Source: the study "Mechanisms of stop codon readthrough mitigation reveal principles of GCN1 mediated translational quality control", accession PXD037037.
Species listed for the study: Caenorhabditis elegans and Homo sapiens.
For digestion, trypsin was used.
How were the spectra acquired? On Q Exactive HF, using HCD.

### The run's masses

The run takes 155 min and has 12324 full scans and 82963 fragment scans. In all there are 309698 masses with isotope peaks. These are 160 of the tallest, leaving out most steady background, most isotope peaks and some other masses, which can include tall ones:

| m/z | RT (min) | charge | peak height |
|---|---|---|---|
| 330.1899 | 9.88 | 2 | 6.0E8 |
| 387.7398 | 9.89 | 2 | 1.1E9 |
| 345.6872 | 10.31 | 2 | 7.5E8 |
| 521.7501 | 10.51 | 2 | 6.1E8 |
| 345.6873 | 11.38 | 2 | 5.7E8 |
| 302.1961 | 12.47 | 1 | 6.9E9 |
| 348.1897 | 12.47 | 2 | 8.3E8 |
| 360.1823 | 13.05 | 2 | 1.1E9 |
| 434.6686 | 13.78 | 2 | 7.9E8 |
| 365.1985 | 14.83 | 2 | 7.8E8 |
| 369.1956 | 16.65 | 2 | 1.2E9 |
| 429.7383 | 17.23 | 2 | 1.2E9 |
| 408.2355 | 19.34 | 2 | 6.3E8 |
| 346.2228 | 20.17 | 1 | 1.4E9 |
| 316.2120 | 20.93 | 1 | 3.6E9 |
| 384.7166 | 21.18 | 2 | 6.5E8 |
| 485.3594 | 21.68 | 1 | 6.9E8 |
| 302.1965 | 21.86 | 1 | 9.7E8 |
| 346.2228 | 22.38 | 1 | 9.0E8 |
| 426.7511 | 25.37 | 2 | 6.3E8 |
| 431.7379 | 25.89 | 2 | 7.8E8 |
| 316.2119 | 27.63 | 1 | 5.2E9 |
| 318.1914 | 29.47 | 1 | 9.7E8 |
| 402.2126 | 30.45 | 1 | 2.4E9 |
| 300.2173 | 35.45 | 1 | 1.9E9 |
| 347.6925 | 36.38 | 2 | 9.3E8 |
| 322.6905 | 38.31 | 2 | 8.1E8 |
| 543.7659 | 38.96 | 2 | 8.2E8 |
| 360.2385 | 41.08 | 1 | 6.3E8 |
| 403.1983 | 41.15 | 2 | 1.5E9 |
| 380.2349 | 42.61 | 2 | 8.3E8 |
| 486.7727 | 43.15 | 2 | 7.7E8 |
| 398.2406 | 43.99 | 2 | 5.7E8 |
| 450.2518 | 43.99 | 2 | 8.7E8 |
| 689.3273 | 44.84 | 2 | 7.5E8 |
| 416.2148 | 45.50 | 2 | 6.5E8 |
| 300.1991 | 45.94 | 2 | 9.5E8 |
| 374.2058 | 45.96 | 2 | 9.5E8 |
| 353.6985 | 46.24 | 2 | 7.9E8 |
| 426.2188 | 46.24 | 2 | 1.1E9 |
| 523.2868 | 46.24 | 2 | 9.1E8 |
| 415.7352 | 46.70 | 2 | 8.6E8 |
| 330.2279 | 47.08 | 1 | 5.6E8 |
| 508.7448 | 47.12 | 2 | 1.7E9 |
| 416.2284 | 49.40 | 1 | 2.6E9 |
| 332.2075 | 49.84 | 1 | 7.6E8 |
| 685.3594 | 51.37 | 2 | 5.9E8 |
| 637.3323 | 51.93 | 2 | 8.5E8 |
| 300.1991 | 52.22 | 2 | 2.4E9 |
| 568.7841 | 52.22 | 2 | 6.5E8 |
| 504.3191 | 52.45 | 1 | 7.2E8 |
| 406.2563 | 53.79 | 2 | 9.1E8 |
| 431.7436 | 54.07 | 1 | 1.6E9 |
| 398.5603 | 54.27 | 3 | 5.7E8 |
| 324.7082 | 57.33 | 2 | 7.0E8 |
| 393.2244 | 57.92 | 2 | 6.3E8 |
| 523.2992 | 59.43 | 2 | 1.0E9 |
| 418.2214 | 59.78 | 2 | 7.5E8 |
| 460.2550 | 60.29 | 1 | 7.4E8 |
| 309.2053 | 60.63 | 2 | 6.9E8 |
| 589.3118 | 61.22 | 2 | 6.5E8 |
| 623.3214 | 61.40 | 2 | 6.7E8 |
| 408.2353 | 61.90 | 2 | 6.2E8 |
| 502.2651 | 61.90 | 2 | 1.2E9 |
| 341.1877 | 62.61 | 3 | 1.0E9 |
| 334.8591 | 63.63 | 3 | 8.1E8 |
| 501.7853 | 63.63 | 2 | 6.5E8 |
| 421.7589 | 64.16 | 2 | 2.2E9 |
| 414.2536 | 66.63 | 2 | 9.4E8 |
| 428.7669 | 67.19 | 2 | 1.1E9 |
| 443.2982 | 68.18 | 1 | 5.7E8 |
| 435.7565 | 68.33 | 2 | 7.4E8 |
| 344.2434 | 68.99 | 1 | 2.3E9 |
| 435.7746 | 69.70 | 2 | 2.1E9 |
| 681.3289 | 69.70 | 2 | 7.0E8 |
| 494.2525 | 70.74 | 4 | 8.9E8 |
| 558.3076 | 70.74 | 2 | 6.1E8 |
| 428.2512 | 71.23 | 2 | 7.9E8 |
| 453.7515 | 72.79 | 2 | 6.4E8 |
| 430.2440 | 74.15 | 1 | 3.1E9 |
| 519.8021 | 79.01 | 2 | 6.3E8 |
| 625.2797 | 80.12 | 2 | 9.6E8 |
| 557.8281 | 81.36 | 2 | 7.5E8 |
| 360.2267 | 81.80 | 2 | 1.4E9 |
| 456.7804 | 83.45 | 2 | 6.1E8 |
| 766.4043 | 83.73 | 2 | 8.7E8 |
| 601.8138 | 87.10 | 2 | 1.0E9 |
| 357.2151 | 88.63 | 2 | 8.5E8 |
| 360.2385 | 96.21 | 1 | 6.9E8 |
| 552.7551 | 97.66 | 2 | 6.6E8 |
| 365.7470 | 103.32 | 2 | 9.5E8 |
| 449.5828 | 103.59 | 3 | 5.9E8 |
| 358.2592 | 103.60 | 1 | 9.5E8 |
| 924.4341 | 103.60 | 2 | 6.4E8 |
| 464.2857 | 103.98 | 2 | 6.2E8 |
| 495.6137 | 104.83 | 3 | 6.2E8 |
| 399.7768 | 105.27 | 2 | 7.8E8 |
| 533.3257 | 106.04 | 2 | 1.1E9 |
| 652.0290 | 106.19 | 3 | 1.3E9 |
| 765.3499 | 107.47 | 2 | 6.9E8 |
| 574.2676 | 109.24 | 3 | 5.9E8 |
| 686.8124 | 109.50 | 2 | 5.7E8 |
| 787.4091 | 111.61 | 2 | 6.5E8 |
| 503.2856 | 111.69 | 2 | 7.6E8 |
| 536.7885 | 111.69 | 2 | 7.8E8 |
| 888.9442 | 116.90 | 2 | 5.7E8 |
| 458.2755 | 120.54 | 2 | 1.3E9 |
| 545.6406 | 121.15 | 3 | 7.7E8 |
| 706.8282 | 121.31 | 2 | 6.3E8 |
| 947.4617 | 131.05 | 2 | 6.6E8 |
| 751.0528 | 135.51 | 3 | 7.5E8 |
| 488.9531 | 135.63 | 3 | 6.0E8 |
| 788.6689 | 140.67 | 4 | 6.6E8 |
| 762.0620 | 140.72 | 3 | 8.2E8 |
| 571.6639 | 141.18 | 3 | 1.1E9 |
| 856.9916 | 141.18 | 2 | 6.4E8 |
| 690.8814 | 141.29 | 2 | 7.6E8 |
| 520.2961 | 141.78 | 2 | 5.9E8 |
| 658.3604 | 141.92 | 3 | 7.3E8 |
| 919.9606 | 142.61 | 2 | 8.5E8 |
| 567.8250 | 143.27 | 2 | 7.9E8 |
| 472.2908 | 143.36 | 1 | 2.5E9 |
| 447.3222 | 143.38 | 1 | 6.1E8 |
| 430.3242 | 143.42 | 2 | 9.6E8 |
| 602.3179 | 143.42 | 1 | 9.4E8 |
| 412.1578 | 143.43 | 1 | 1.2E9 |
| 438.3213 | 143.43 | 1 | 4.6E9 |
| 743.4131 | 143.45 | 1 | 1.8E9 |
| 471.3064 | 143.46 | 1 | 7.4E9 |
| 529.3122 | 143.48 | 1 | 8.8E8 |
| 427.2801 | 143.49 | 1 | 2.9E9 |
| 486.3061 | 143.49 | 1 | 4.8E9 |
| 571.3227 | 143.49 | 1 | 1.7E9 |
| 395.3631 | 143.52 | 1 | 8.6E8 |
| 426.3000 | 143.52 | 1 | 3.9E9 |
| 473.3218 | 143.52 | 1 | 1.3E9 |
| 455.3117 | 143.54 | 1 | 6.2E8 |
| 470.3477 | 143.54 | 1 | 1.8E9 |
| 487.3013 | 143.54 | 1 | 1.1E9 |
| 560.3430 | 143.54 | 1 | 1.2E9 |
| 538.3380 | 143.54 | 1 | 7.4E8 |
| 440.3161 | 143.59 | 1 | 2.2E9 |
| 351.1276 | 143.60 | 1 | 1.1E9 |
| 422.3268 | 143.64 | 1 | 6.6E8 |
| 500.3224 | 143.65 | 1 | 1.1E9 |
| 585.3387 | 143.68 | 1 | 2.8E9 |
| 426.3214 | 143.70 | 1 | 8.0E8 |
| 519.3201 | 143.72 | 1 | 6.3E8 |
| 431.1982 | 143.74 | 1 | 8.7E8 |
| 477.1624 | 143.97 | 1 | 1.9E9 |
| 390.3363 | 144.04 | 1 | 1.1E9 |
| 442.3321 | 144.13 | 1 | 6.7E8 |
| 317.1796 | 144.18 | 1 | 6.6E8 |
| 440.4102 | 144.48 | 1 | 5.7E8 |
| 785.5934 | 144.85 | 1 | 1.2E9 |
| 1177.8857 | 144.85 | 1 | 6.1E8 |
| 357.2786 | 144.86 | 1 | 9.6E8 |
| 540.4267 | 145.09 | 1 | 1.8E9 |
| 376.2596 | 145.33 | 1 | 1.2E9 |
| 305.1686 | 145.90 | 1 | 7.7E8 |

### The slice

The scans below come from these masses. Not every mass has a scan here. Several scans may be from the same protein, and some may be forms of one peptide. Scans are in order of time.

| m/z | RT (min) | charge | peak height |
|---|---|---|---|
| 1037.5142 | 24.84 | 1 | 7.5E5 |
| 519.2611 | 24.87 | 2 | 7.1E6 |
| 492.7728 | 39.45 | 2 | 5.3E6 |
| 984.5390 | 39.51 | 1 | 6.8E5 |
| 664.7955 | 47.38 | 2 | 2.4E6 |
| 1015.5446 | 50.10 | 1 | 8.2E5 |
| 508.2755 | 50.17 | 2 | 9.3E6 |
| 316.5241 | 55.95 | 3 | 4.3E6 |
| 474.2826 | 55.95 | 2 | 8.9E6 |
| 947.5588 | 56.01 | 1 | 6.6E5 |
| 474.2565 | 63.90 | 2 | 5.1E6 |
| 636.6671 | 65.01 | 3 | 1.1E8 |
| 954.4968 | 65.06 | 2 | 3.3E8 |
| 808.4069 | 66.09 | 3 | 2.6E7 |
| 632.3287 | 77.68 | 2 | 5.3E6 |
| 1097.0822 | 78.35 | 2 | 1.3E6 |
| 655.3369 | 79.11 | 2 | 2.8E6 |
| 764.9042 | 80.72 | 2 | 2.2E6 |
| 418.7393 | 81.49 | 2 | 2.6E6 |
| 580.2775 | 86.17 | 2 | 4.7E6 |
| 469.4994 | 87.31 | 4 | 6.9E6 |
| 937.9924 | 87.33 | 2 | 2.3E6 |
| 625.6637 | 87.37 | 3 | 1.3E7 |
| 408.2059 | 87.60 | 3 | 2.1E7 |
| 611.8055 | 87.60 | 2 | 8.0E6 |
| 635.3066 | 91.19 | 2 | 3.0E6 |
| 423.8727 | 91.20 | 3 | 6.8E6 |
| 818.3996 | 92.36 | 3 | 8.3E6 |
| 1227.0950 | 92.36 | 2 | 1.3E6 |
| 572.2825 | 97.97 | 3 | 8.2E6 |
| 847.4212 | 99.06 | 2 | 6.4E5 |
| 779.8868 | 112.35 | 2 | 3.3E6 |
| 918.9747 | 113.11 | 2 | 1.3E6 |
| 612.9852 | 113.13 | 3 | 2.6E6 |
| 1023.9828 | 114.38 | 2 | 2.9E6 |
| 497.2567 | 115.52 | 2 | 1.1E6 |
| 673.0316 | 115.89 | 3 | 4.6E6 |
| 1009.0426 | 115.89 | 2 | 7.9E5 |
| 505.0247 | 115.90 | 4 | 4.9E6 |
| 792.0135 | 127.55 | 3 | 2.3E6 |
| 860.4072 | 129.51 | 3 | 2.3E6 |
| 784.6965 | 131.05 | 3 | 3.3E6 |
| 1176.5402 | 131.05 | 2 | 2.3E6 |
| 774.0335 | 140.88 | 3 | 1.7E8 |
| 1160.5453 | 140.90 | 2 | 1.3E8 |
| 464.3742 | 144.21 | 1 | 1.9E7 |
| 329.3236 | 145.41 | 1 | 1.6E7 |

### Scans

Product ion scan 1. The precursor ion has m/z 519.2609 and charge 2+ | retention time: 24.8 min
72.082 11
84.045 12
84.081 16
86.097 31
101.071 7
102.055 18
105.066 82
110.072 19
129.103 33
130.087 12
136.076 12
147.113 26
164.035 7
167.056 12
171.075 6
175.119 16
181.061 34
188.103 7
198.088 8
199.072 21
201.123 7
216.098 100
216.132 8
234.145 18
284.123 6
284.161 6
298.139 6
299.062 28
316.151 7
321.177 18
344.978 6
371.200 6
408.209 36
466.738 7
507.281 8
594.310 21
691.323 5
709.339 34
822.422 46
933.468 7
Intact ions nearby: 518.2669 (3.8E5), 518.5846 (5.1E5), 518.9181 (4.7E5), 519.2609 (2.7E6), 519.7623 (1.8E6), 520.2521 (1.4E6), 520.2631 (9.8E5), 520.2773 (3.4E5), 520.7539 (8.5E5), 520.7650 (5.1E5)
Proposed peptide: SQLDSVSSSK 99%
Annotated peaks:
mz,ion
147.11,y1
234.15,y2
321.18,y3
408.21,y4
507.28,y5
594.31,y6
709.34,y7
822.42,y8
216.10,b2
129.10,y1-H2O
130.09,y1-NH3
216.13,y2-H2O
691.32,y7-H2O
466.74,y9-H2O²⁺
198.09,b2-H2O
199.07,b2-NH3
188.10,a2
298.14,int(LDS-H2O)
316.15,int(LDS)
72.08,imm(V)
84.05,imm(Q-NH3)
84.08,imm(K-NH3)
86.10,imm(L/I)
101.07,imm(Q)

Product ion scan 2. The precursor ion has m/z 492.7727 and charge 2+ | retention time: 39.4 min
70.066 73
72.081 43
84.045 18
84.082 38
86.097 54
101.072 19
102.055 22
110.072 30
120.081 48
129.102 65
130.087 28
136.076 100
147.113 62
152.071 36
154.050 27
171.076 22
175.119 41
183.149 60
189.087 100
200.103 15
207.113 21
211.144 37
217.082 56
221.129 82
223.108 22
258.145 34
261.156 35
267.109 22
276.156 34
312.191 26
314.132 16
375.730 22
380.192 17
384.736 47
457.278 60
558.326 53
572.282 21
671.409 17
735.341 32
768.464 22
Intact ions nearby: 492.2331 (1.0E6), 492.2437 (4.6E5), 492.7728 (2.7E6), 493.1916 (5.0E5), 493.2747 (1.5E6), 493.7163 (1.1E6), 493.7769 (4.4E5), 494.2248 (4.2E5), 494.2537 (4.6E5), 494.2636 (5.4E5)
Proposed peptide: SEPLTPVNK 99%
Annotated peaks:
mz,ion
147.11,y1
261.16,y2
457.28,y4
558.33,y5
671.41,y6
768.46,y7
384.74,y7²⁺
217.08,b2
314.13,b3
129.10,y1-H2O
130.09,y1-NH3
375.73,y7-H2O²⁺
189.09,a2
183.15,int(PL-CO)
211.14,int(PL)
312.19,int(PLT)
70.07,imm(P)
72.08,imm(V)
84.05,imm(E-H2O)
84.08,imm(K-NH3)
86.10,imm(L/I)
102.06,imm(E)

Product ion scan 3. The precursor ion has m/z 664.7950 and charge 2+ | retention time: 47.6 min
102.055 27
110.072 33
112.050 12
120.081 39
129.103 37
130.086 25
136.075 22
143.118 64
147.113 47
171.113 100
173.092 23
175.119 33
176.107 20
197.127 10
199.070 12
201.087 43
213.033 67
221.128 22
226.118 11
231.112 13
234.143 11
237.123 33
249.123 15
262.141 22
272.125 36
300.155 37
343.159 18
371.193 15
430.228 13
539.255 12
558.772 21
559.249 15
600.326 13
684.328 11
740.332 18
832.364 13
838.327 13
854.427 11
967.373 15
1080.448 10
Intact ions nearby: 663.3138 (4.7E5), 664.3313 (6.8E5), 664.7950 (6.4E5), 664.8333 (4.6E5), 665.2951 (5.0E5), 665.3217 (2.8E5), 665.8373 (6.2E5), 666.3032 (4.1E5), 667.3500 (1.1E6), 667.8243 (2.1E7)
Proposed peptide: FTLENQC[+57.0215]SSDK 99%
Annotated peaks:
mz,ion
147.11,y1
262.14,y2
838.33,y7
967.37,y8
1080.45,y9
249.12,b2
129.10,y1-H2O
130.09,y1-NH3
231.11,b2-H2O
221.13,a2
102.06,imm(E)
120.08,imm(F)

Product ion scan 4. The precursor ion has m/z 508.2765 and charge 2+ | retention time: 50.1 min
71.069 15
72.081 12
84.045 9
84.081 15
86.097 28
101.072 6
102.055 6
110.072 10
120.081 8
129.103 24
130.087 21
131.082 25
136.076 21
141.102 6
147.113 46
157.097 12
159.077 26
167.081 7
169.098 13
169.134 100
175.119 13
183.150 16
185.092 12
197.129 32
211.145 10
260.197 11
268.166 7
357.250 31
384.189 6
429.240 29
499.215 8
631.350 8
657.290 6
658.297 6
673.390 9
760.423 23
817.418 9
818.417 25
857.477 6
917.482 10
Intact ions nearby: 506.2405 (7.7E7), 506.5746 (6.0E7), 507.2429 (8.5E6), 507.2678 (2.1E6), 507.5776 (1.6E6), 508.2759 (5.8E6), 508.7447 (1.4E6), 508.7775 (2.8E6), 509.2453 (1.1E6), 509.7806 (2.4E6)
Proposed peptide: ASPSAQDVLK 99%
Annotated peaks:
mz,ion
147.11,y1
260.20,y2
673.39,y6
760.42,y7
857.48,y8
429.24,y8²⁺
159.08,b2
657.29,b7
129.10,y1-H2O
130.09,y1-NH3
131.08,a2
384.19,int(PSAQ)
499.22,int(PSAQD)
72.08,imm(V)
84.05,imm(Q-NH3)
84.08,imm(K-NH3)
86.10,imm(L/I)
101.07,imm(Q)

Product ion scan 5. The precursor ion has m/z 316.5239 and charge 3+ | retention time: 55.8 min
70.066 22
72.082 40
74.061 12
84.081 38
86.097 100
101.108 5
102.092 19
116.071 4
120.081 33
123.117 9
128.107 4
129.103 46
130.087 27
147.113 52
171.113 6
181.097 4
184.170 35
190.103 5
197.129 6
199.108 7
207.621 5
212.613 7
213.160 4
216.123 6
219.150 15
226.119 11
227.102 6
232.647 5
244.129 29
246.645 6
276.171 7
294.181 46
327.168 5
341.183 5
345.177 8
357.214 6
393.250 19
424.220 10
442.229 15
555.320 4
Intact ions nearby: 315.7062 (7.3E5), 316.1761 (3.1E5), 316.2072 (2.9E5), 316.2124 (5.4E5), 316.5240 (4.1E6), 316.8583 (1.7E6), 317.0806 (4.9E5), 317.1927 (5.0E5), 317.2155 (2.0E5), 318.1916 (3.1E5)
Proposed peptide: KDPTLVFK 99%
Annotated peaks:
mz,ion
147.11,y1
74.06,y1²⁺
294.18,y2
393.25,y3
197.13,y3²⁺
244.13,b2
341.18,b3
442.23,b4
555.32,b5
129.10,y1-H2O
130.09,y1-NH3
276.17,y2-H2O
226.12,b2-H2O
227.10,b2-NH3
424.22,b4-H2O
212.61,b4-H2O²⁺
101.11,a1
171.11,int(PT-CO)
181.10,int(PT-H2O)
199.11,int(PT)
213.16,int(LV)
70.07,imm(P)
72.08,imm(V)
84.08,imm(K-NH3)
86.10,imm(L/I)
120.08,imm(F)

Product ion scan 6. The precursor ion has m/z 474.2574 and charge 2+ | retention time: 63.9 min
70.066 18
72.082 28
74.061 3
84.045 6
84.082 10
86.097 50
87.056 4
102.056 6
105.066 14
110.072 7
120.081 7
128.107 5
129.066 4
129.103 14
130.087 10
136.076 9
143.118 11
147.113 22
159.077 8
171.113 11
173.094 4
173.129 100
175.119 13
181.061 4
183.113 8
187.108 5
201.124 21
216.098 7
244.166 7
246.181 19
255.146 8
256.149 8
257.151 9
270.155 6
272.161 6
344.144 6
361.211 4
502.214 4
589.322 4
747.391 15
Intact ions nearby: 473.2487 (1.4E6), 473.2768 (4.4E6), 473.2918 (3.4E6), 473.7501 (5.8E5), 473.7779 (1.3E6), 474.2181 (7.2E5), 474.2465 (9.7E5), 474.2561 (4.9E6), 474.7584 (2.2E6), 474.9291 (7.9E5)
Proposed peptide: SISALDDVK 98%
Annotated peaks:
mz,ion
147.11,y1
246.18,y2
361.21,y3
589.32,y5
747.39,y7
201.12,b2
129.10,y1-H2O
130.09,y1-NH3
183.11,b2-H2O
173.13,a2
159.08,int(SA)
272.16,int(ISA)
344.14,int(LDD)
72.08,imm(V)
84.08,imm(K-NH3)
86.10,imm(L/I)

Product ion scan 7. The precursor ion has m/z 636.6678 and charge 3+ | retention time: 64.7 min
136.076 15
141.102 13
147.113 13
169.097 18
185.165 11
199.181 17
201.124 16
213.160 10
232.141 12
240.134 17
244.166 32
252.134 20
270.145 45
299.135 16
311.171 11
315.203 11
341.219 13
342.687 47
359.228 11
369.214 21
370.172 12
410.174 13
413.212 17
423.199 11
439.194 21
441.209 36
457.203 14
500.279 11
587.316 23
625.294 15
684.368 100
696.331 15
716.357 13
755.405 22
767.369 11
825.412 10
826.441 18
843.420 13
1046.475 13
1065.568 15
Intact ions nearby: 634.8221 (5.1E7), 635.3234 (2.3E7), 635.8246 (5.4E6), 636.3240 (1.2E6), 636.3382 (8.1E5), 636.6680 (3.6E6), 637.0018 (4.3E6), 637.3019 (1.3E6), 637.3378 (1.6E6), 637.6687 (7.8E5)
Proposed peptide: LSSVPSGGSAPAAAAPSGGAAPK 90%
Annotated peaks:
mz,ion
147.11,y1
244.17,y2
315.20,y3
500.28,y6
587.32,y7
684.37,y8
342.69,y8²⁺
755.41,y9
826.44,y10
1065.57,y13
201.12,b2
843.42,b10
270.15,b3-H2O
369.21,b4-H2O
825.41,b10-H2O
141.10,int(AP-CO)
169.10,int(AP)
240.13,int(APA)
299.14,int(PSGG)
311.17,int(APAA)
370.17,int(PSGGA)
441.21,int(PSGGAA)
457.20,int(PSGGSA)

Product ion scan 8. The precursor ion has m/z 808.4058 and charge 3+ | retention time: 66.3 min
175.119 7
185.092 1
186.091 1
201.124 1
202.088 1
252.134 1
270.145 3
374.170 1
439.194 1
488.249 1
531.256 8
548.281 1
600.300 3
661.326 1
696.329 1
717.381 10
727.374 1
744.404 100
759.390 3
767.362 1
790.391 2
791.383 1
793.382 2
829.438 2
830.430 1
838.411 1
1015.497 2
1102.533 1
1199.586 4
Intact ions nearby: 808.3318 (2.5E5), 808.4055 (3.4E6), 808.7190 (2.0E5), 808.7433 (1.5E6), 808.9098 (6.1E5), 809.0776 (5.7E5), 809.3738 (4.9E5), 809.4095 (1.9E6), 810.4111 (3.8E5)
Proposed peptide: LSSVPSGGSAPAAAAPSGGAAPK[+58.0055]AEEK 35%; else other 65%
Annotated peaks:
mz,ion
759.39,y6
830.43,y7
1015.50,y10
1102.53,y11
1199.59,y12
600.30,y12²⁺
201.12,b2
270.15,b3-H2O

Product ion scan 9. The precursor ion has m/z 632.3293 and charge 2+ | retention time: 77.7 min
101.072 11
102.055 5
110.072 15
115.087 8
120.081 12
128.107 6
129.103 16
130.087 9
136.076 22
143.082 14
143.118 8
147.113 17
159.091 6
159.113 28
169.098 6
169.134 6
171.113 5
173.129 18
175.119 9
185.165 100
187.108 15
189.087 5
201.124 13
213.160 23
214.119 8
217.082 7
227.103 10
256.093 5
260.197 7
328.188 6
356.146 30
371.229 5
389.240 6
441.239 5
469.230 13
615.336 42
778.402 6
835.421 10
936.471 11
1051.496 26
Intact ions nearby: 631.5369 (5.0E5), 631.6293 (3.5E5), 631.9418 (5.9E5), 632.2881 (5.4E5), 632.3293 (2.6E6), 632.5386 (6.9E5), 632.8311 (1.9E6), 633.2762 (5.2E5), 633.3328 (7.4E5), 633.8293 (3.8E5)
Proposed peptide: LVDTGYPEEIK 99%
Annotated peaks:
mz,ion
147.11,y1
260.20,y2
389.24,y3
615.34,y5
778.40,y6
835.42,y7
936.47,y8
1051.50,y9
213.16,b2
328.19,b3
129.10,y1-H2O
130.09,y1-NH3
371.23,y3-H2O
185.17,a2
189.09,int(DT-CO)
217.08,int(DT)
227.10,int(PE)
356.15,int(PEE)
469.23,int(PEEI)
102.06,imm(E)
136.08,imm(Y)

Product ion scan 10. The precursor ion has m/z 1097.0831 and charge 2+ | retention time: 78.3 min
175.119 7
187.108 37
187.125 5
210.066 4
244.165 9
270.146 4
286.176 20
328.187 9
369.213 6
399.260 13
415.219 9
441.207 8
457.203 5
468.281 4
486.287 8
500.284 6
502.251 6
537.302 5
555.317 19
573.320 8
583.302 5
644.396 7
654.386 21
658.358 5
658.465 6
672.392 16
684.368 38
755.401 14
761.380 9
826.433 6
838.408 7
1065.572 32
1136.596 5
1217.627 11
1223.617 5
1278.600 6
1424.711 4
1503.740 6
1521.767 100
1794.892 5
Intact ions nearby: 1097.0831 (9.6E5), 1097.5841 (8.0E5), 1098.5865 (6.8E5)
Relative to scan 7, the neutral mass is about 285.17 Da heavier. Shared peaks include scan 7's y2, y6, y8, y9, y10 and y13. Shifted by that mass: scan 7's b2 to 486.29 (b4 here).
Proposed peptide: VK[+58.0055]LSSVPSGGSAPAAAAPSGGAAPK 70%; else other 30%
Annotated peaks:
mz,ion
244.17,y2
500.28,y6
684.37,y8
755.40,y9
826.43,y10
1065.57,y13
1136.60,y14
1223.62,y15
1424.71,y18
1521.77,y19
761.38,y19²⁺
1794.89,y22
286.18,b2
399.26,b3
486.29,b4
573.32,b5
672.39,b6
369.21,y4-NH3
1503.74,y19-H2O
468.28,b4-H2O
555.32,b5-H2O
654.39,b6-H2O
644.40,a6
187.11,int(SV)
441.21,int(PSGGAA)
457.20,int(PSGGSA)

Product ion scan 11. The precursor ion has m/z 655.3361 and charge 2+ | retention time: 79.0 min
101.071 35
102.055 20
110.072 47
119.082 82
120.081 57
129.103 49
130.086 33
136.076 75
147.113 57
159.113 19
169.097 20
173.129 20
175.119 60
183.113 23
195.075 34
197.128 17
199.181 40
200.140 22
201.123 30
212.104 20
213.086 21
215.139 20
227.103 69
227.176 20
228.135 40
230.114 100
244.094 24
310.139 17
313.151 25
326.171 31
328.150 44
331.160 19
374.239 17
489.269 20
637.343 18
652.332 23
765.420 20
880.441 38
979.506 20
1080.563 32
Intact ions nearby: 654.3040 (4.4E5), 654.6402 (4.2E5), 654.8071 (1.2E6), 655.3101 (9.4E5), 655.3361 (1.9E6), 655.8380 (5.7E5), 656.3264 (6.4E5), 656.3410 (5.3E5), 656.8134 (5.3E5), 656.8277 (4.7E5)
Proposed peptide: TQTVDLYDQVK 99%
Annotated peaks:
mz,ion
147.11,y1
374.24,y3
489.27,y4
652.33,y5
765.42,y6
880.44,y7
979.51,y8
1080.56,y9
230.11,b2
331.16,b3
129.10,y1-H2O
130.09,y1-NH3
212.10,b2-H2O
213.09,b2-NH3
313.15,b3-H2O
101.07,imm(Q)
136.08,imm(Y)

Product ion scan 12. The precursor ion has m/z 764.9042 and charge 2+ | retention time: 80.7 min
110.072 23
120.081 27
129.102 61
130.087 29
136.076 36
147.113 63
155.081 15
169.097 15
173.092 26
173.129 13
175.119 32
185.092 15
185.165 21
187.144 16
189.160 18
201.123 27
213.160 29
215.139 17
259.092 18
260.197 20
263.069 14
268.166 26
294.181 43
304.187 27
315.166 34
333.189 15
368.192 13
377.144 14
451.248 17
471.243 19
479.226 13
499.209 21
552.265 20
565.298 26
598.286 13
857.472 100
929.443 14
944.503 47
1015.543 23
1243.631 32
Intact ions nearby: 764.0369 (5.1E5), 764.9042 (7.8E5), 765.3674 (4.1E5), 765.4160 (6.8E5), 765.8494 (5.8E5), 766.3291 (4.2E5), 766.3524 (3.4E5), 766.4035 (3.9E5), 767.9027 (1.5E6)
Relative to scan 4, the neutral mass is about 513.26 Da heavier. The peaks in common include that scan's y1, y2 and y8.
Proposed peptide: ATLGGNASPSAQDVLK 99%
Annotated peaks:
mz,ion
147.11,y1
260.20,y2
857.47,y8
944.50,y9
1015.54,y10
565.30,y11²⁺
1243.63,y13
173.09,b2
129.10,y1-H2O
130.09,y1-NH3
155.08,b2-H2O
268.17,b3-H2O
598.29,int(PSAQDV)

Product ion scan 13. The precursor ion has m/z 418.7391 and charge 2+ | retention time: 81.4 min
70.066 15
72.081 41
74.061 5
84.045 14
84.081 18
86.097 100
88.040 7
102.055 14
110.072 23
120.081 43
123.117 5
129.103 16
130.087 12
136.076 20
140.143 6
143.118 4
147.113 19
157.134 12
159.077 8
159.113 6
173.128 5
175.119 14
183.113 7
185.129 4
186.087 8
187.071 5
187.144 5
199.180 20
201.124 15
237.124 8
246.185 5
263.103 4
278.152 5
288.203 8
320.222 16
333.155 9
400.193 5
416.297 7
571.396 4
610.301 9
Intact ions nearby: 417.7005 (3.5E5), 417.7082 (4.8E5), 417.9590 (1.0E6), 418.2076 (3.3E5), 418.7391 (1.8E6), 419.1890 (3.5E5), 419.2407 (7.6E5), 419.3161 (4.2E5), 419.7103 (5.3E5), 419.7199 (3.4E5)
Proposed peptide: IIANFMK 90%
Annotated peaks:
mz,ion
147.11,y1
278.15,y2
610.30,y5
129.10,y1-H2O
130.09,y1-NH3
199.18,a2
333.16,int(ANF)
84.08,imm(K-NH3)
86.10,imm(L/I)
120.08,imm(F)

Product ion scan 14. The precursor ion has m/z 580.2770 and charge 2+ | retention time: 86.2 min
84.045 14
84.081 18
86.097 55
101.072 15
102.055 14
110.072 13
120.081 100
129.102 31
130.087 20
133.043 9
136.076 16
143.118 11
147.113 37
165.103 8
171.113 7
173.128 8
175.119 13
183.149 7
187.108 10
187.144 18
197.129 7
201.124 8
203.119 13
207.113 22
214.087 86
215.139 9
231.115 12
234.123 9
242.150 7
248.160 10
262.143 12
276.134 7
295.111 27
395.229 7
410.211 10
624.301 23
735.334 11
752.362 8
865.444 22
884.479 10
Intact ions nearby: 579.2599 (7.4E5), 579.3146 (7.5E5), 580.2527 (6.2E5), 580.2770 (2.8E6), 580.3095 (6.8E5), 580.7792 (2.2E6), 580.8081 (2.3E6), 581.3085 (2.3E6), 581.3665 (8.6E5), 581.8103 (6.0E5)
Proposed peptide: FM[+15.9949]LQGGDFTK 99%
Annotated peaks:
mz,ion
147.11,y1
248.16,y2
395.23,y3
624.30,y6
752.36,y7
865.44,y8
295.11,b2
129.10,y1-H2O
130.09,y1-NH3
735.33,y7-NH3
231.12,b2-CH4SO
242.15,int(LQ)
84.05,imm(Q-NH3)
84.08,imm(K-NH3)
86.10,imm(L/I)
101.07,imm(Q)
120.08,imm(F)

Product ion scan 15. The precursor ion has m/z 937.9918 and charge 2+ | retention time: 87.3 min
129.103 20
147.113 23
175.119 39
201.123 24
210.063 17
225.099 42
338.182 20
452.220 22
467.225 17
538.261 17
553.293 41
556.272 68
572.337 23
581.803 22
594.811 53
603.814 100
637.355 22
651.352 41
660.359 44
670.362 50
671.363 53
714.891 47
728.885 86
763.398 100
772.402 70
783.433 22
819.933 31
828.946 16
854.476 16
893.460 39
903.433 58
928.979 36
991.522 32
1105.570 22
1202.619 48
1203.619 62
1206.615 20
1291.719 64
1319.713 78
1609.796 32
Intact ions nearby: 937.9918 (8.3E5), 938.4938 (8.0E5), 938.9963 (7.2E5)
Proposed peptide: ARLELAEAHNTIHSLEA 99%
Annotated peaks:
mz,ion
556.27,y5
783.43,b7
854.48,b8
991.52,b9
1105.57,b10
553.29,b10²⁺
1206.62,b11
603.81,b11²⁺
1319.71,b12
660.36,b12²⁺
728.89,b13²⁺
772.40,b14²⁺
828.95,b15²⁺
893.46,b16²⁺
538.26,y5-H2O
651.35,y6-H2O
637.36,b6-NH3
594.81,b11-H2O²⁺
763.40,b14-H2O²⁺
819.93,b15-H2O²⁺
928.98,precursor-H2O²⁺
201.12,int(SL)
225.10,int(HS)
338.18,int(IHS)
467.23,int(HSLE)

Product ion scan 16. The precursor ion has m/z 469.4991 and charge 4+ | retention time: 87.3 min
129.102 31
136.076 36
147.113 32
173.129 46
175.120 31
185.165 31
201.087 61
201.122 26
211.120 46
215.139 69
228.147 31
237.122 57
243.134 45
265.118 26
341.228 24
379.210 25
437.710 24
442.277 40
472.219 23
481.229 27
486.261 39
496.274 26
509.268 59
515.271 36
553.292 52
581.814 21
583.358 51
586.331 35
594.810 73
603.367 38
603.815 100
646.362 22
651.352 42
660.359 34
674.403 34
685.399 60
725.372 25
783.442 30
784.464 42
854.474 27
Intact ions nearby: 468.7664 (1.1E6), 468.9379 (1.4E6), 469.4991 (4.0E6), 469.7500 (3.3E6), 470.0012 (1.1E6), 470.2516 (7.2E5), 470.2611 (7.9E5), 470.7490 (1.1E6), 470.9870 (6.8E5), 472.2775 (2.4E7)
The same neutral mass as scan 15, at another charge and at about the same time. Recurring here: that scan's b7, b8, b10²⁺, b11²⁺ and b12²⁺.
Proposed peptide: ARLELAEAHNTIHSLEA 99%
Annotated peaks:
mz,ion
228.15,b2
341.23,b3
583.36,b5
783.44,b7
854.47,b8
496.27,b9²⁺
553.29,b10²⁺
603.82,b11²⁺
660.36,b12²⁺
486.26,b13³⁺
515.27,b14³⁺
201.09,y2-H2O
651.35,y6-H2O
211.12,b2-NH3
594.81,b11-H2O²⁺
173.13,int(SL-CO)
201.12,int(SL)
215.14,int(TI)
243.13,int(LE)

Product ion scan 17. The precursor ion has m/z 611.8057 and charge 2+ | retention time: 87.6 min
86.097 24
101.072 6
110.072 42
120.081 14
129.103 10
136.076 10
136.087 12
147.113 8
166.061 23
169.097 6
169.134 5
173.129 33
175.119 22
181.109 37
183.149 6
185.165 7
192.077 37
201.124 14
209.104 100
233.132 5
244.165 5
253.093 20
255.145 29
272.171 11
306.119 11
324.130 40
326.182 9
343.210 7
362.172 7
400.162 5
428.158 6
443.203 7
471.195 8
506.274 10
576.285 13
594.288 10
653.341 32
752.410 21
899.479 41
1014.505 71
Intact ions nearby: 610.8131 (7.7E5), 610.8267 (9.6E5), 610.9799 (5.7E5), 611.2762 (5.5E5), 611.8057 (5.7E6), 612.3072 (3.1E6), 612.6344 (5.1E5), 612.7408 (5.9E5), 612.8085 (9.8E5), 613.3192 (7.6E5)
Proposed peptide: AHDFVFYAPR 99%
Annotated peaks:
mz,ion
175.12,y1
272.17,y2
343.21,y3
506.27,y4
653.34,y5
752.41,y6
899.48,y7
1014.51,y8
576.29,y9²⁺
209.10,b2
324.13,b3
471.20,b4
255.15,y2-NH3
326.18,y3-NH3
306.12,b3-H2O
181.11,a2
443.20,a4
169.10,int(AP)
253.09,int(HD)
362.17,int(DFV)
400.16,int(HDF)
110.07,imm(H)
120.08,imm(F)
136.08,imm(Y)

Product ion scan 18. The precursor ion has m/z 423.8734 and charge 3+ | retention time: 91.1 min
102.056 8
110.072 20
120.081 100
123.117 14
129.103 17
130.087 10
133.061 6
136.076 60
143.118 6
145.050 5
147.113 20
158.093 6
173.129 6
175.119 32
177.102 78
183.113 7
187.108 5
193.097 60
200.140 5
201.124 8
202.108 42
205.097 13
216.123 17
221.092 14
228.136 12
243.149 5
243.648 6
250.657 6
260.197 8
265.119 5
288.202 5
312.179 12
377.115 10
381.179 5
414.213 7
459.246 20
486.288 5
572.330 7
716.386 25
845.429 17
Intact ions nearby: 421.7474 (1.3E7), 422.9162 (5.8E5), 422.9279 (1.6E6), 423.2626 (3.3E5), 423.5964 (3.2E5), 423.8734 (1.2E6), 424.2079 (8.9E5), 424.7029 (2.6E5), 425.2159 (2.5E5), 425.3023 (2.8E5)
Proposed peptide: GFGYEGSIFHR 99%
Annotated peaks:
mz,ion
175.12,y1
312.18,y2
459.25,y3
572.33,y4
716.39,y6
845.43,y7
205.10,b2
158.09,y1-NH3
414.21,y7-H2O²⁺
177.10,a2
173.13,int(SI-CO)
183.11,int(SI-H2O)
193.10,int(GY-CO)
201.12,int(SI)
221.09,int(GY)
102.06,imm(E)
110.07,imm(H)
120.08,imm(F)
136.08,imm(Y)

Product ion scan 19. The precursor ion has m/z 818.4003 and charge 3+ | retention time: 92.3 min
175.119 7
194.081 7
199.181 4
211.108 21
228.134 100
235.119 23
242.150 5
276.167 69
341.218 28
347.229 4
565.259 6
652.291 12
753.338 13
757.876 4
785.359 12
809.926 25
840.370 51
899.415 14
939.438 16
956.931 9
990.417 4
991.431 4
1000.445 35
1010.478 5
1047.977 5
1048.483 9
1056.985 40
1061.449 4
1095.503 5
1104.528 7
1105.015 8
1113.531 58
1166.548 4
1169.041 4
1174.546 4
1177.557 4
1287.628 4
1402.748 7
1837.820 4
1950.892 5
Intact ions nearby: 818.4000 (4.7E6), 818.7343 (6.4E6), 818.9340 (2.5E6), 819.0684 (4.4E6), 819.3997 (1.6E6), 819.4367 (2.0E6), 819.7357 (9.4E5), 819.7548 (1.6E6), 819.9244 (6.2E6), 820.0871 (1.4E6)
Proposed peptide: VQIISDLDRDSSNAVSTSSSDTR 99%
Annotated peaks:
mz,ion
175.12,y1
276.17,y2
565.26,y5
652.29,y6
753.34,y7
840.37,y8
939.44,y9
1010.48,y10
785.36,y15²⁺
899.42,y17²⁺
956.93,y18²⁺
1000.45,y19²⁺
1056.99,y20²⁺
1113.53,y21²⁺
1177.56,y22²⁺
228.13,b2
341.22,b3
757.88,b14²⁺
991.43,y19-H2O²⁺
1047.98,y20-H2O²⁺
1104.53,y21-H2O²⁺
1105.02,y21-NH3²⁺
1169.04,y22-NH3²⁺
211.11,b2-NH3
242.15,int(QI)
1048.48,y20-H2O²⁺ 13C

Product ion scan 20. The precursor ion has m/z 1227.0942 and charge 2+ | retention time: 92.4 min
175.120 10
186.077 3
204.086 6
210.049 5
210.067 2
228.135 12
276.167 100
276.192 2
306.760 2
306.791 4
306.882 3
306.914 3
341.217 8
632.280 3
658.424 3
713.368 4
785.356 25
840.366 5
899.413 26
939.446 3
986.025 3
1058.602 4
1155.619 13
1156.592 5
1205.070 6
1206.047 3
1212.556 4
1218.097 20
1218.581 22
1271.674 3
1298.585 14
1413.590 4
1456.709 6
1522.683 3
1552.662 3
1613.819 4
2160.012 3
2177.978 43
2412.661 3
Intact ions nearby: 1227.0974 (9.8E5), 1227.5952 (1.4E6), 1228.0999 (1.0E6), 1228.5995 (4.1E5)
Same neutral mass as scan 19, at another charge and at about the same time. The peaks in common include scan 19's b2, b3, y1, y2, y8, y9, y15²⁺ and y17²⁺.
Proposed peptide: VQIISDLDRDSSNAVSTSSSDTR 90%
Annotated peaks:
mz,ion
175.12,y1
276.17,y2
840.37,y8
939.45,y9
1298.59,y13
1413.59,y14
785.36,y15²⁺
899.41,y17²⁺
228.14,b2
341.22,b3
1155.62,b10
1613.82,b15
2177.98,b21
1552.66,y15-NH3
2160.01,b21-H2O
1218.10,precursor-H2O²⁺
1218.58,precursor-NH3²⁺

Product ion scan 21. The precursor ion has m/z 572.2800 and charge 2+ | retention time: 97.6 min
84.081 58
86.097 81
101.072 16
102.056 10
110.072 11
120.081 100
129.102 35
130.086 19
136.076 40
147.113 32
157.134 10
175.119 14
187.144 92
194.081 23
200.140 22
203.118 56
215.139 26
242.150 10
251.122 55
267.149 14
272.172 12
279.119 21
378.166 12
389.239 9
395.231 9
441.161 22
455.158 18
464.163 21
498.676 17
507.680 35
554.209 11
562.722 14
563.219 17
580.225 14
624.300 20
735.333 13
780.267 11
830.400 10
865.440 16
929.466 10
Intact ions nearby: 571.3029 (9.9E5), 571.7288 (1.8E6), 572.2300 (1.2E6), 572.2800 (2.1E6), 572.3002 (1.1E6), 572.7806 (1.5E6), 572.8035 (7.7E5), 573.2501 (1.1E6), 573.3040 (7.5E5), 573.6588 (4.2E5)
Relative to scan 14, the neutral mass is about 15.99 Da lighter. The peaks in common include that scan's y1, y3, y6 and y8. Shifted by that mass: scan 14's b2 to 279.12.
Proposed peptide: FMLQGGDFTK 90%
Annotated peaks:
mz,ion
147.11,y1
395.23,y3
624.30,y6
865.44,y8
279.12,b2
129.10,y1-H2O
130.09,y1-NH3
735.33,y7-NH3
251.12,a2
84.08,imm(K-NH3)
86.10,imm(L/I)
101.07,imm(Q)
120.08,imm(F)

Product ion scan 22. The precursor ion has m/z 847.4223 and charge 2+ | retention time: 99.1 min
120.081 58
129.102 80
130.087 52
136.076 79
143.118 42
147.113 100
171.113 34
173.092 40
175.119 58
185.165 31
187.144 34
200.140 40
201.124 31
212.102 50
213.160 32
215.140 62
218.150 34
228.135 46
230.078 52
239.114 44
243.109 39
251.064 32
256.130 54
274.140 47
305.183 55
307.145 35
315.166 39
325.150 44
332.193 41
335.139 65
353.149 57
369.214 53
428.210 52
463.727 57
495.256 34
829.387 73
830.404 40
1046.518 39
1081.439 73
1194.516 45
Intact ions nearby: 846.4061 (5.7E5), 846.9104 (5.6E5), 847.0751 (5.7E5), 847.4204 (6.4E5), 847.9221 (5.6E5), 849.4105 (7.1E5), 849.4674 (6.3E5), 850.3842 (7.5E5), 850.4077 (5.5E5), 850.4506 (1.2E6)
Proposed peptide: TATLLITDC[+57.0215]N[+0.9840]GEVSAK 75%; else other 25%
Annotated peaks:
mz,ion
147.11,y1
218.15,y2
305.18,y3
1081.44,y10
173.09,b2
274.14,b3
129.10,y1-H2O
130.09,y1-NH3
200.14,y2-H2O
201.12,y2-NH3
256.13,b3-H2O
369.21,b4-H2O

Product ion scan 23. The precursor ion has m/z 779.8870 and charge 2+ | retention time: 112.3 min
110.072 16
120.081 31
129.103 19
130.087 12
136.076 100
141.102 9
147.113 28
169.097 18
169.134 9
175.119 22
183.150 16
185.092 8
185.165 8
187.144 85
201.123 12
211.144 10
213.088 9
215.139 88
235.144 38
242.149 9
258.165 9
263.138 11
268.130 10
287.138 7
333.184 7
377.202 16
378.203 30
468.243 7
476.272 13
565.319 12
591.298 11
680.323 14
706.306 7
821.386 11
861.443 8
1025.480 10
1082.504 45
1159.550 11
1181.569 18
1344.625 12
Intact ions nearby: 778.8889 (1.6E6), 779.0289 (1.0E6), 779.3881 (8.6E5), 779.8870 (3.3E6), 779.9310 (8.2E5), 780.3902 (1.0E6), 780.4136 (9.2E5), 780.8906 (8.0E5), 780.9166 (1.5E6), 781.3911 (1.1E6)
Proposed peptide: TLYVGGFTEDVTEK 99%
Annotated peaks:
mz,ion
147.11,y1
377.20,y3
476.27,y4
591.30,y5
821.39,y7
1025.48,y9
1082.50,y10
1181.57,y11
1344.63,y12
215.14,b2
378.20,b3
129.10,y1-H2O
130.09,y1-NH3
187.14,a2
201.12,int(VT)
235.14,int(YV-CO)
263.14,int(YV)
120.08,imm(F)
136.08,imm(Y)

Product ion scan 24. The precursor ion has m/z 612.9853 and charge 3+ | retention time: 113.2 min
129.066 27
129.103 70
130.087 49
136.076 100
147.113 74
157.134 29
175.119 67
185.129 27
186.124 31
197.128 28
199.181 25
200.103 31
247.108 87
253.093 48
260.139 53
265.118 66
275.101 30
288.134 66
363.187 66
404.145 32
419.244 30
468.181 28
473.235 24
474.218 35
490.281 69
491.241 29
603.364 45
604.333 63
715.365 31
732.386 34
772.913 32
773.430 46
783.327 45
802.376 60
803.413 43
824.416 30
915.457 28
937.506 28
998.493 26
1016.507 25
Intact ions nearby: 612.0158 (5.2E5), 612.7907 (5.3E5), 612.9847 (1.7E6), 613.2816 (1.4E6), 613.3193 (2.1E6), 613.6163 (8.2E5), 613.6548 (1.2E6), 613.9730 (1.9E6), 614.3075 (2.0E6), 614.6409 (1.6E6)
Proposed peptide: EYELRELTAQLQSEK 99%
Annotated peaks:
mz,ion
147.11,y1
363.19,y3
491.24,y4
604.33,y5
732.39,y6
803.41,y7
772.91,y13²⁺
129.10,y1-H2O
130.09,y1-NH3
473.24,y4-H2O
474.22,y4-NH3
715.37,y6-NH3
275.10,b2-H2O
404.15,b3-H2O
802.38,b6-H2O
915.46,b7-H2O
1016.51,b8-H2O
265.12,a2
200.10,int(AQ)
136.08,imm(Y)

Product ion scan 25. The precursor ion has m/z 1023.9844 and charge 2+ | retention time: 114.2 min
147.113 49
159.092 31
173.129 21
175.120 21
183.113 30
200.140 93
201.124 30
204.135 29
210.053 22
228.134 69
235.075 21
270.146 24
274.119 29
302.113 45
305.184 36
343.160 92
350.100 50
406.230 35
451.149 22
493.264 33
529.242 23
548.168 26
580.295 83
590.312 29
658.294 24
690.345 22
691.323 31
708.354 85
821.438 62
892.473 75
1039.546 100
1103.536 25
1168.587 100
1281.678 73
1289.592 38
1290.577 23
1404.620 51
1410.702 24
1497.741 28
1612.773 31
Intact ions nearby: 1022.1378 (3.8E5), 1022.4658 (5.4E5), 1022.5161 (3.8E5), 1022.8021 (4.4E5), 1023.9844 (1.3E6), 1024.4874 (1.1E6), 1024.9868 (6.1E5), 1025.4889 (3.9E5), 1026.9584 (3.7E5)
Proposed peptide: VTSM[+15.9949]DSELEFAIQSSTTGK 99%
Annotated peaks:
mz,ion
147.11,y1
204.14,y2
305.18,y3
406.23,y4
493.26,y5
580.30,y6
708.35,y7
821.44,y8
892.47,y9
1039.55,y10
1168.59,y11
1281.68,y12
1410.70,y13
1497.74,y14
1612.77,y15
201.12,b2
690.35,y7-H2O
691.32,y7-NH3
183.11,b2-H2O
270.15,b3-H2O
173.13,a2
235.08,int(SM[+15.9949])
350.10,int(SM[+15.9949]D)
451.15,int(TSM[+15.9949]D)

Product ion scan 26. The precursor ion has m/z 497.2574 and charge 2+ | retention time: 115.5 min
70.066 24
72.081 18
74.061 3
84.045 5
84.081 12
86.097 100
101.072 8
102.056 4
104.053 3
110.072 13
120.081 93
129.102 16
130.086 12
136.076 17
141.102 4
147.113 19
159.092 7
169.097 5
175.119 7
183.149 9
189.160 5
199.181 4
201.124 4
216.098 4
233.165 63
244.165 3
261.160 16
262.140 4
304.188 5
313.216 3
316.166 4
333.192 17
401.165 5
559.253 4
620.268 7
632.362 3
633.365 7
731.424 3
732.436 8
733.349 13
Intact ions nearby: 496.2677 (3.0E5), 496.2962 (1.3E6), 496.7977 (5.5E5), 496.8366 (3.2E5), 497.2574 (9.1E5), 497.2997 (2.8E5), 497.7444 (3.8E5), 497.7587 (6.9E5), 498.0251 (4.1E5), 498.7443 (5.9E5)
Proposed peptide: FILGDDWK 98%
Annotated peaks:
mz,ion
147.11,y1
333.19,y2
620.27,y5
733.35,y6
261.16,b2
129.10,y1-H2O
130.09,y1-NH3
316.17,y2-NH3
233.17,a2
401.17,int(LGDD)
84.08,imm(K-NH3)
86.10,imm(L/I)
120.08,imm(F)
159.09,imm(W)

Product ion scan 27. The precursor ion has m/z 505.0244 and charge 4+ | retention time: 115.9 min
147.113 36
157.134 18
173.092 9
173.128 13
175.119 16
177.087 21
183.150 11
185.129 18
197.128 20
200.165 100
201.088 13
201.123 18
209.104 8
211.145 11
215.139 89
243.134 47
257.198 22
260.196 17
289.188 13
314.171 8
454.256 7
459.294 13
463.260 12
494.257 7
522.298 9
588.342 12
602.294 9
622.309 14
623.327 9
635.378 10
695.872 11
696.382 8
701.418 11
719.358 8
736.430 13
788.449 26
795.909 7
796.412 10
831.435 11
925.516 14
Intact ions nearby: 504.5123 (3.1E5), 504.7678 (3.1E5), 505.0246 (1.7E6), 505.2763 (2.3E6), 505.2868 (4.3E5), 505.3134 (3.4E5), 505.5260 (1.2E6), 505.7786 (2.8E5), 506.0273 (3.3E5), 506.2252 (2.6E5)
Proposed peptide: LELAEAHNTIHSLEAQLK 99%
Annotated peaks:
mz,ion
147.11,y1
260.20,y2
459.29,y4
588.34,y5
701.42,y6
788.45,y7
925.52,y8
463.26,y8²⁺
695.87,y12²⁺
795.91,y14²⁺
831.44,y15²⁺
243.13,b2
454.26,y8-H2O²⁺
215.14,a2
157.13,int(LA-CO)
173.09,int(AE-CO)
173.13,int(SL-CO)
185.13,int(LA)
201.09,int(AE)
201.12,int(SL)
209.10,int(AH)
314.17,int(ELA)
796.41,y14²⁺ 13C

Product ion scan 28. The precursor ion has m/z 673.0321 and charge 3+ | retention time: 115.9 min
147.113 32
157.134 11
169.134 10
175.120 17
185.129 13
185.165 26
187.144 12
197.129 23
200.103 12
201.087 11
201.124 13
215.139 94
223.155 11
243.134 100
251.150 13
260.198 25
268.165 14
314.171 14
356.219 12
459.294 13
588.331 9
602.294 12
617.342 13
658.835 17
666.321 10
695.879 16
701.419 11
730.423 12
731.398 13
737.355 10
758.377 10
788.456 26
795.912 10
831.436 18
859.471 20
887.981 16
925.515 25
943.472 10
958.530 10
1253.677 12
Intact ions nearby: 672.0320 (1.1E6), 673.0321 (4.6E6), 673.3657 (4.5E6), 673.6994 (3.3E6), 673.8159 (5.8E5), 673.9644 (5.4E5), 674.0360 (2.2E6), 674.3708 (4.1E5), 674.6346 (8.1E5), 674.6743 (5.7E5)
The same neutral mass as scan 27, at another charge and at about the same time. Recurring here: scan 27's y4, y5, y6, y7, y8, y12²⁺, y14²⁺ and y15²⁺.
Proposed peptide: LELAEAHNTIHSLEAQLK 99%
Annotated peaks:
mz,ion
147.11,y1
260.20,y2
459.29,y4
588.33,y5
701.42,y6
788.46,y7
925.52,y8
1253.68,y11
695.88,y12²⁺
731.40,y13²⁺
795.91,y14²⁺
831.44,y15²⁺
887.98,y16²⁺
243.13,b2
356.22,b3
658.84,b12²⁺
215.14,a2
157.13,int(LA-CO)
185.13,int(LA)
200.10,int(AQ)
201.09,int(AE)
201.12,int(SL)
223.16,int(IH-CO)
251.15,int(IH)
314.17,int(ELA)
Apparently also in the isolation window: GHPIGATGVAQAVELSNQLR (3+, m/z 673.37): y1 175.12, y5 617.34, y6 730.42, y7 859.47, y8 958.53

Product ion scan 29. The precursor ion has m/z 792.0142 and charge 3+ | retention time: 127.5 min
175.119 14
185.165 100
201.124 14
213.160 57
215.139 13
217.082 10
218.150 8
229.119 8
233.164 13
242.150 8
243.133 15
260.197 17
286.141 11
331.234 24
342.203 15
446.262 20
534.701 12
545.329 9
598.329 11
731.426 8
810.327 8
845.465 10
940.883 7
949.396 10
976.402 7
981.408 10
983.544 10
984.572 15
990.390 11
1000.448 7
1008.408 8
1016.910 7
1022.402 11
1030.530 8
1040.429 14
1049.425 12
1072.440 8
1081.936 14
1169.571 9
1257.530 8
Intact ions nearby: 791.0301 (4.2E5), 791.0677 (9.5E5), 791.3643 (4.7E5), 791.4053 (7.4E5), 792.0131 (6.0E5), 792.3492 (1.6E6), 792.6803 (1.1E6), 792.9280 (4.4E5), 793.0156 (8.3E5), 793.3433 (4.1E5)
Proposed peptide: VLEAGGLDC[+57.0215]DM[+15.9949]ENANSVVDALK with a calcium ion in place of two protons (+37.947 Da) (unlocalised) 40%; else other 60%
Annotated peaks:
mz,ion
260.20,y2
331.23,y3
446.26,y4
545.33,y5
731.43,y7
845.47,y8
810.33,y14²⁺
981.41,y18²⁺
1016.91,y19²⁺
213.16,b2
342.20,b3
949.40,y18-CH4SO²⁺
1008.41,y19-NH3²⁺
1072.44,y20-H2O²⁺
185.17,a2
201.12,int(LD-CO)
215.14,int(LE-CO)
229.12,int(LD)
243.13,int(LE)
286.14,int(GLD)

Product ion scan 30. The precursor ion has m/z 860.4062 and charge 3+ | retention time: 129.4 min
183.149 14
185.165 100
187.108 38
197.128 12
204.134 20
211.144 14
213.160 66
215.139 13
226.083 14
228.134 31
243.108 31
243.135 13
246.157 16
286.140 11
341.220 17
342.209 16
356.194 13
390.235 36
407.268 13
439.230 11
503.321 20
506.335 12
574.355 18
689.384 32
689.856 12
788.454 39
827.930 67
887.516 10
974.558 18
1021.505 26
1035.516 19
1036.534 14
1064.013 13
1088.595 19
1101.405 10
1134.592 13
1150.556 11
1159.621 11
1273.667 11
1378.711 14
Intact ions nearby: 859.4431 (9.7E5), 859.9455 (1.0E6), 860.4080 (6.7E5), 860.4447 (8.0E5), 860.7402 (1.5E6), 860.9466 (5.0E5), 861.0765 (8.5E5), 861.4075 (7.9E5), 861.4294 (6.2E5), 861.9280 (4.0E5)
Proposed peptide: VLEAGGLDC[+57.0215]DM[+15.9949]ENANSVVDALK[+58.0055]GK 75%; else other 25%
Annotated peaks:
mz,ion
204.13,y2
390.24,y3
503.32,y4
574.36,y5
689.38,y6
788.45,y7
887.52,y8
974.56,y9
1088.60,y10
1159.62,y11
1273.67,y12
213.16,b2
187.11,y2-NH3
185.17,a2
215.14,int(LE-CO)
228.13,int(GGL)
243.14,int(LE)
286.14,int(GLD)

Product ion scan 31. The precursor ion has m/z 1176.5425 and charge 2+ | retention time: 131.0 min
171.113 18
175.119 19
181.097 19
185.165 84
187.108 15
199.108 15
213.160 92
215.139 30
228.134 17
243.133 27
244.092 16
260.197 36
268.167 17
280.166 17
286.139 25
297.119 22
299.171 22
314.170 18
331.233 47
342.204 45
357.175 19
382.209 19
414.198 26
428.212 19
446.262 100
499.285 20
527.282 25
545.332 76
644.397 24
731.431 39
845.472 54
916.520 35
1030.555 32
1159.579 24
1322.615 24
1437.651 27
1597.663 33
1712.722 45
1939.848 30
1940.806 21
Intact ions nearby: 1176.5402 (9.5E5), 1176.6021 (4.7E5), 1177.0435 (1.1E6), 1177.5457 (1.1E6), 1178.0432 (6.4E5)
Proposed peptide: VLEAGGLDC[+57.0215]DM[+31.9898]ENANSVVDALK 90%
Annotated peaks:
mz,ion
260.20,y2
331.23,y3
446.26,y4
545.33,y5
644.40,y6
731.43,y7
845.47,y8
916.52,y9
1030.56,y10
1159.58,y11
1322.62,y12
1437.65,y13
1597.66,y14
1712.72,y15
1939.85,y18
213.16,b2
342.20,b3
527.28,b6
185.17,a2
499.29,a6
171.11,int(GL)
187.11,int(SV)
215.14,int(LE-CO)
228.13,int(GGL)
243.13,int(LE)
244.09,int(EN)
286.14,int(GLD)
299.17,int(AGGL)
314.17,int(LEA)

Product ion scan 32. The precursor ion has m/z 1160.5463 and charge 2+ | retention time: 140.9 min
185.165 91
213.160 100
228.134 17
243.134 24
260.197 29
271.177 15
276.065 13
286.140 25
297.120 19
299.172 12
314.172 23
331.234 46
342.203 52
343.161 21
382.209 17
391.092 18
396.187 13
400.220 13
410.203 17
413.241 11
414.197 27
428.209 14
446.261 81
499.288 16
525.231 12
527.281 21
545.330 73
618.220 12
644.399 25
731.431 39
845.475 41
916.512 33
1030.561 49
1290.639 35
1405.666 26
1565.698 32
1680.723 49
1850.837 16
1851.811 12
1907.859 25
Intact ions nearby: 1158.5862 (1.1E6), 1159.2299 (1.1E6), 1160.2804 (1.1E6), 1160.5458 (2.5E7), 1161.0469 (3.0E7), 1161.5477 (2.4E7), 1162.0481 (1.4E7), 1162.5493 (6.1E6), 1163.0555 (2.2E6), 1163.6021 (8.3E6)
Relative to scan 31, this peptide measures about 31.99 Da lighter. Recurring here: that scan's y3, y4, y5, y6, y7, y8, y9 and y10. Shifted by that mass: that scan's y12 to 1290.64, y13 to 1405.67, y14 to 1565.70, y15 to 1680.72, y18 to 1907.86.
Proposed peptide: VLEAGGLDC[+57.0215]DMENANSVVDALK 99%
Annotated peaks:
mz,ion
260.20,y2
331.23,y3
446.26,y4
545.33,y5
644.40,y6
731.43,y7
845.48,y8
916.51,y9
1030.56,y10
1290.64,y12
1405.67,y13
1565.70,y14
1680.72,y15
1850.84,y17
1907.86,y18
213.16,b2
342.20,b3
413.24,b4
527.28,b6
185.17,a2
499.29,a6
228.13,int(GGL)
243.13,int(LE)
276.07,int(DC[+57.0215])
286.14,int(GLD)
299.17,int(AGGL)
314.17,int(LEA)
343.16,int(GGLD)
391.09,int(DC[+57.0215]D)
400.22,int(NSVV)

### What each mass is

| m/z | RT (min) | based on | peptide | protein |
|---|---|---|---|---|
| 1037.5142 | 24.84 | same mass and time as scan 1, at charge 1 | SQLDSVSSSK | vps-37 |
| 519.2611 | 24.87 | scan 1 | SQLDSVSSSK | vps-37 |
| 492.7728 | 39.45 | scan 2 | SEPLTPVNK | kola-5 |
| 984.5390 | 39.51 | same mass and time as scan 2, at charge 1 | SEPLTPVNK | kola-5 |
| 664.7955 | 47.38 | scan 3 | FTLENQC[+57.0215]SSDK | kola-5 |
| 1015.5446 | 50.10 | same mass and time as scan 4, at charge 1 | ASPSAQDVLK | rplp-2.1 |
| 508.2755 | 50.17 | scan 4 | ASPSAQDVLK | rplp-2.1 |
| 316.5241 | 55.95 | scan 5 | KDPTLVFK | erm-1 |
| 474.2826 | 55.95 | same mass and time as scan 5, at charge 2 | KDPTLVFK | erm-1 |
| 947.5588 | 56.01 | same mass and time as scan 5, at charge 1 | KDPTLVFK | erm-1 |
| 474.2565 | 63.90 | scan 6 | SISALDDVK | pfd-5 |
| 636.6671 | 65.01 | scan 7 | LSSVPSGGSAPAAAAPSGGAAPK | rplp-2.1 |
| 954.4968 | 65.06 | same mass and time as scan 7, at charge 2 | LSSVPSGGSAPAAAAPSGGAAPK | rplp-2.1 |
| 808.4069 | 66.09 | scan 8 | LSSVPSGGSAPAAAAPSGGAAPK[+58.0055]AEEK (only a guess) | rplp-2.1, if the peptide is right |
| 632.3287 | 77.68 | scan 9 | LVDTGYPEEIK | ntfc-1 |
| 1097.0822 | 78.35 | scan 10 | VK[+58.0055]LSSVPSGGSAPAAAAPSGGAAPK (uncertain) | rplp-2.1, if the peptide is right |
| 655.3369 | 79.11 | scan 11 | TQTVDLYDQVK | vps-37 |
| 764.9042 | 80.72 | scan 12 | ATLGGNASPSAQDVLK | rplp-2.1 |
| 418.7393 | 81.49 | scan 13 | IIANFMK | kola-5 |
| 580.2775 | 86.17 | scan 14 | FM[+15.9949]LQGGDFTK | cyn-13 |
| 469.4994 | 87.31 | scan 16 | ARLELAEAHNTIHSLEA | erm-1 |
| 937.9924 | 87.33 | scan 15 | ARLELAEAHNTIHSLEA | erm-1 |
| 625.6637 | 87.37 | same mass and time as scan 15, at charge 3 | ARLELAEAHNTIHSLEA | erm-1 |
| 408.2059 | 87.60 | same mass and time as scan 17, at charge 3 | AHDFVFYAPR | erm-1 |
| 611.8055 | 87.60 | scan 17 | AHDFVFYAPR | erm-1 |
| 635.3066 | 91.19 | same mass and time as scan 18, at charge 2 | GFGYEGSIFHR | cyn-13 |
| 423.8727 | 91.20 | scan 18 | GFGYEGSIFHR | cyn-13 |
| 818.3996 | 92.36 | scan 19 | VQIISDLDRDSSNAVSTSSSDTR | kola-5 |
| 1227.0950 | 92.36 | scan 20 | VQIISDLDRDSSNAVSTSSSDTR | kola-5 |
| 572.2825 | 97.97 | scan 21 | FMLQGGDFTK | cyn-13 |
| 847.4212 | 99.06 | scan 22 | TATLLITDC[+57.0215]N[+0.9840]GEVSAK (uncertain) | kola-5, if the peptide is right |
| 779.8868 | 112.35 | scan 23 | TLYVGGFTEDVTEK | cyn-13 |
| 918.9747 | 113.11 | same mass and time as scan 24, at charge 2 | EYELRELTAQLQSEK | erm-1 |
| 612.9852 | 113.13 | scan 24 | EYELRELTAQLQSEK | erm-1 |
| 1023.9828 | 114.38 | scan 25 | VTSM[+15.9949]DSELEFAIQSSTTGK | erm-1 |
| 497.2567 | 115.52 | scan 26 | FILGDDWK | ntfc-1 |
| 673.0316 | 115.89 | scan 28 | LELAEAHNTIHSLEAQLK | erm-1 |
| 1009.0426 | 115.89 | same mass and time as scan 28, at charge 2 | LELAEAHNTIHSLEAQLK | erm-1 |
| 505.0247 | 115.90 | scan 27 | LELAEAHNTIHSLEAQLK | erm-1 |
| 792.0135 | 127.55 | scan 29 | VLEAGGLDC[+57.0215]DM[+15.9949]ENANSVVDALK, carrying a calcium ion in place of two protons (+37.947 Da) at an undetermined site (only a guess) | rplp-2.1, if the peptide is right |
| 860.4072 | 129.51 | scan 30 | VLEAGGLDC[+57.0215]DM[+15.9949]ENANSVVDALK[+58.0055]GK (uncertain) | rplp-2.1, if the peptide is right |
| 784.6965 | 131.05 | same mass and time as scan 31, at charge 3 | VLEAGGLDC[+57.0215]DM[+31.9898]ENANSVVDALK | rplp-2.1 |
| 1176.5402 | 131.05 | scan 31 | VLEAGGLDC[+57.0215]DM[+31.9898]ENANSVVDALK | rplp-2.1 |
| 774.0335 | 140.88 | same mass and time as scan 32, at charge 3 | VLEAGGLDC[+57.0215]DMENANSVVDALK | rplp-2.1 |
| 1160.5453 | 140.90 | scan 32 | VLEAGGLDC[+57.0215]DMENANSVVDALK | rplp-2.1 |
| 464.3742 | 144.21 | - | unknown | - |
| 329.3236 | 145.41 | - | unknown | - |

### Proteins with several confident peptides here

- Scans 1 and 11: 2 peptides of VPS37 C-terminal domain-containing protein (vps-37, O44158). These scans cover residues 83-93 and 104-113 of its 234 residues.
- Scans 2, 3, 13, 19 and 20: 4 peptides of EGF-like domain-containing protein (kola-5, Q9XUF9). These scans cover residues 785-791, 936-944, 955-965 and 1405-1427 of its 1566 residues. Scan 22 may belong here too.
- Scans 4, 7, 12, 31 and 32: 4 peptides of Large ribosomal subunit protein P2 (rplp-2.1, O01504). These scans cover residues 10-47 and 62-84 of its 107 residues. Scans 8, 10, 29 and 30 may belong here too.
- Scans 5, 15, 16, 17, 24, 25, 27 and 28: 6 peptides of Moesin/ezrin/radixin homolog 1 (erm-1, G5EGU8). These scans cover residues 10-28, 73-80, 265-274, 358-377 and 390-404 of its 566 residues.
- Scans 9 and 26: 2 peptides of Cytosolic purine 5'-nucleotidase (ntfc-1, Q95X21). These scans cover residues 58-68 and 245-252 of its 559 residues.
- Scans 14, 18, 21 and 23: 3 peptides of Peptidyl-prolyl cis-trans isomerase E (cyn-13, Q9U2S6). These scans cover residues 12-25, 180-190 and 195-204 of its 331 residues.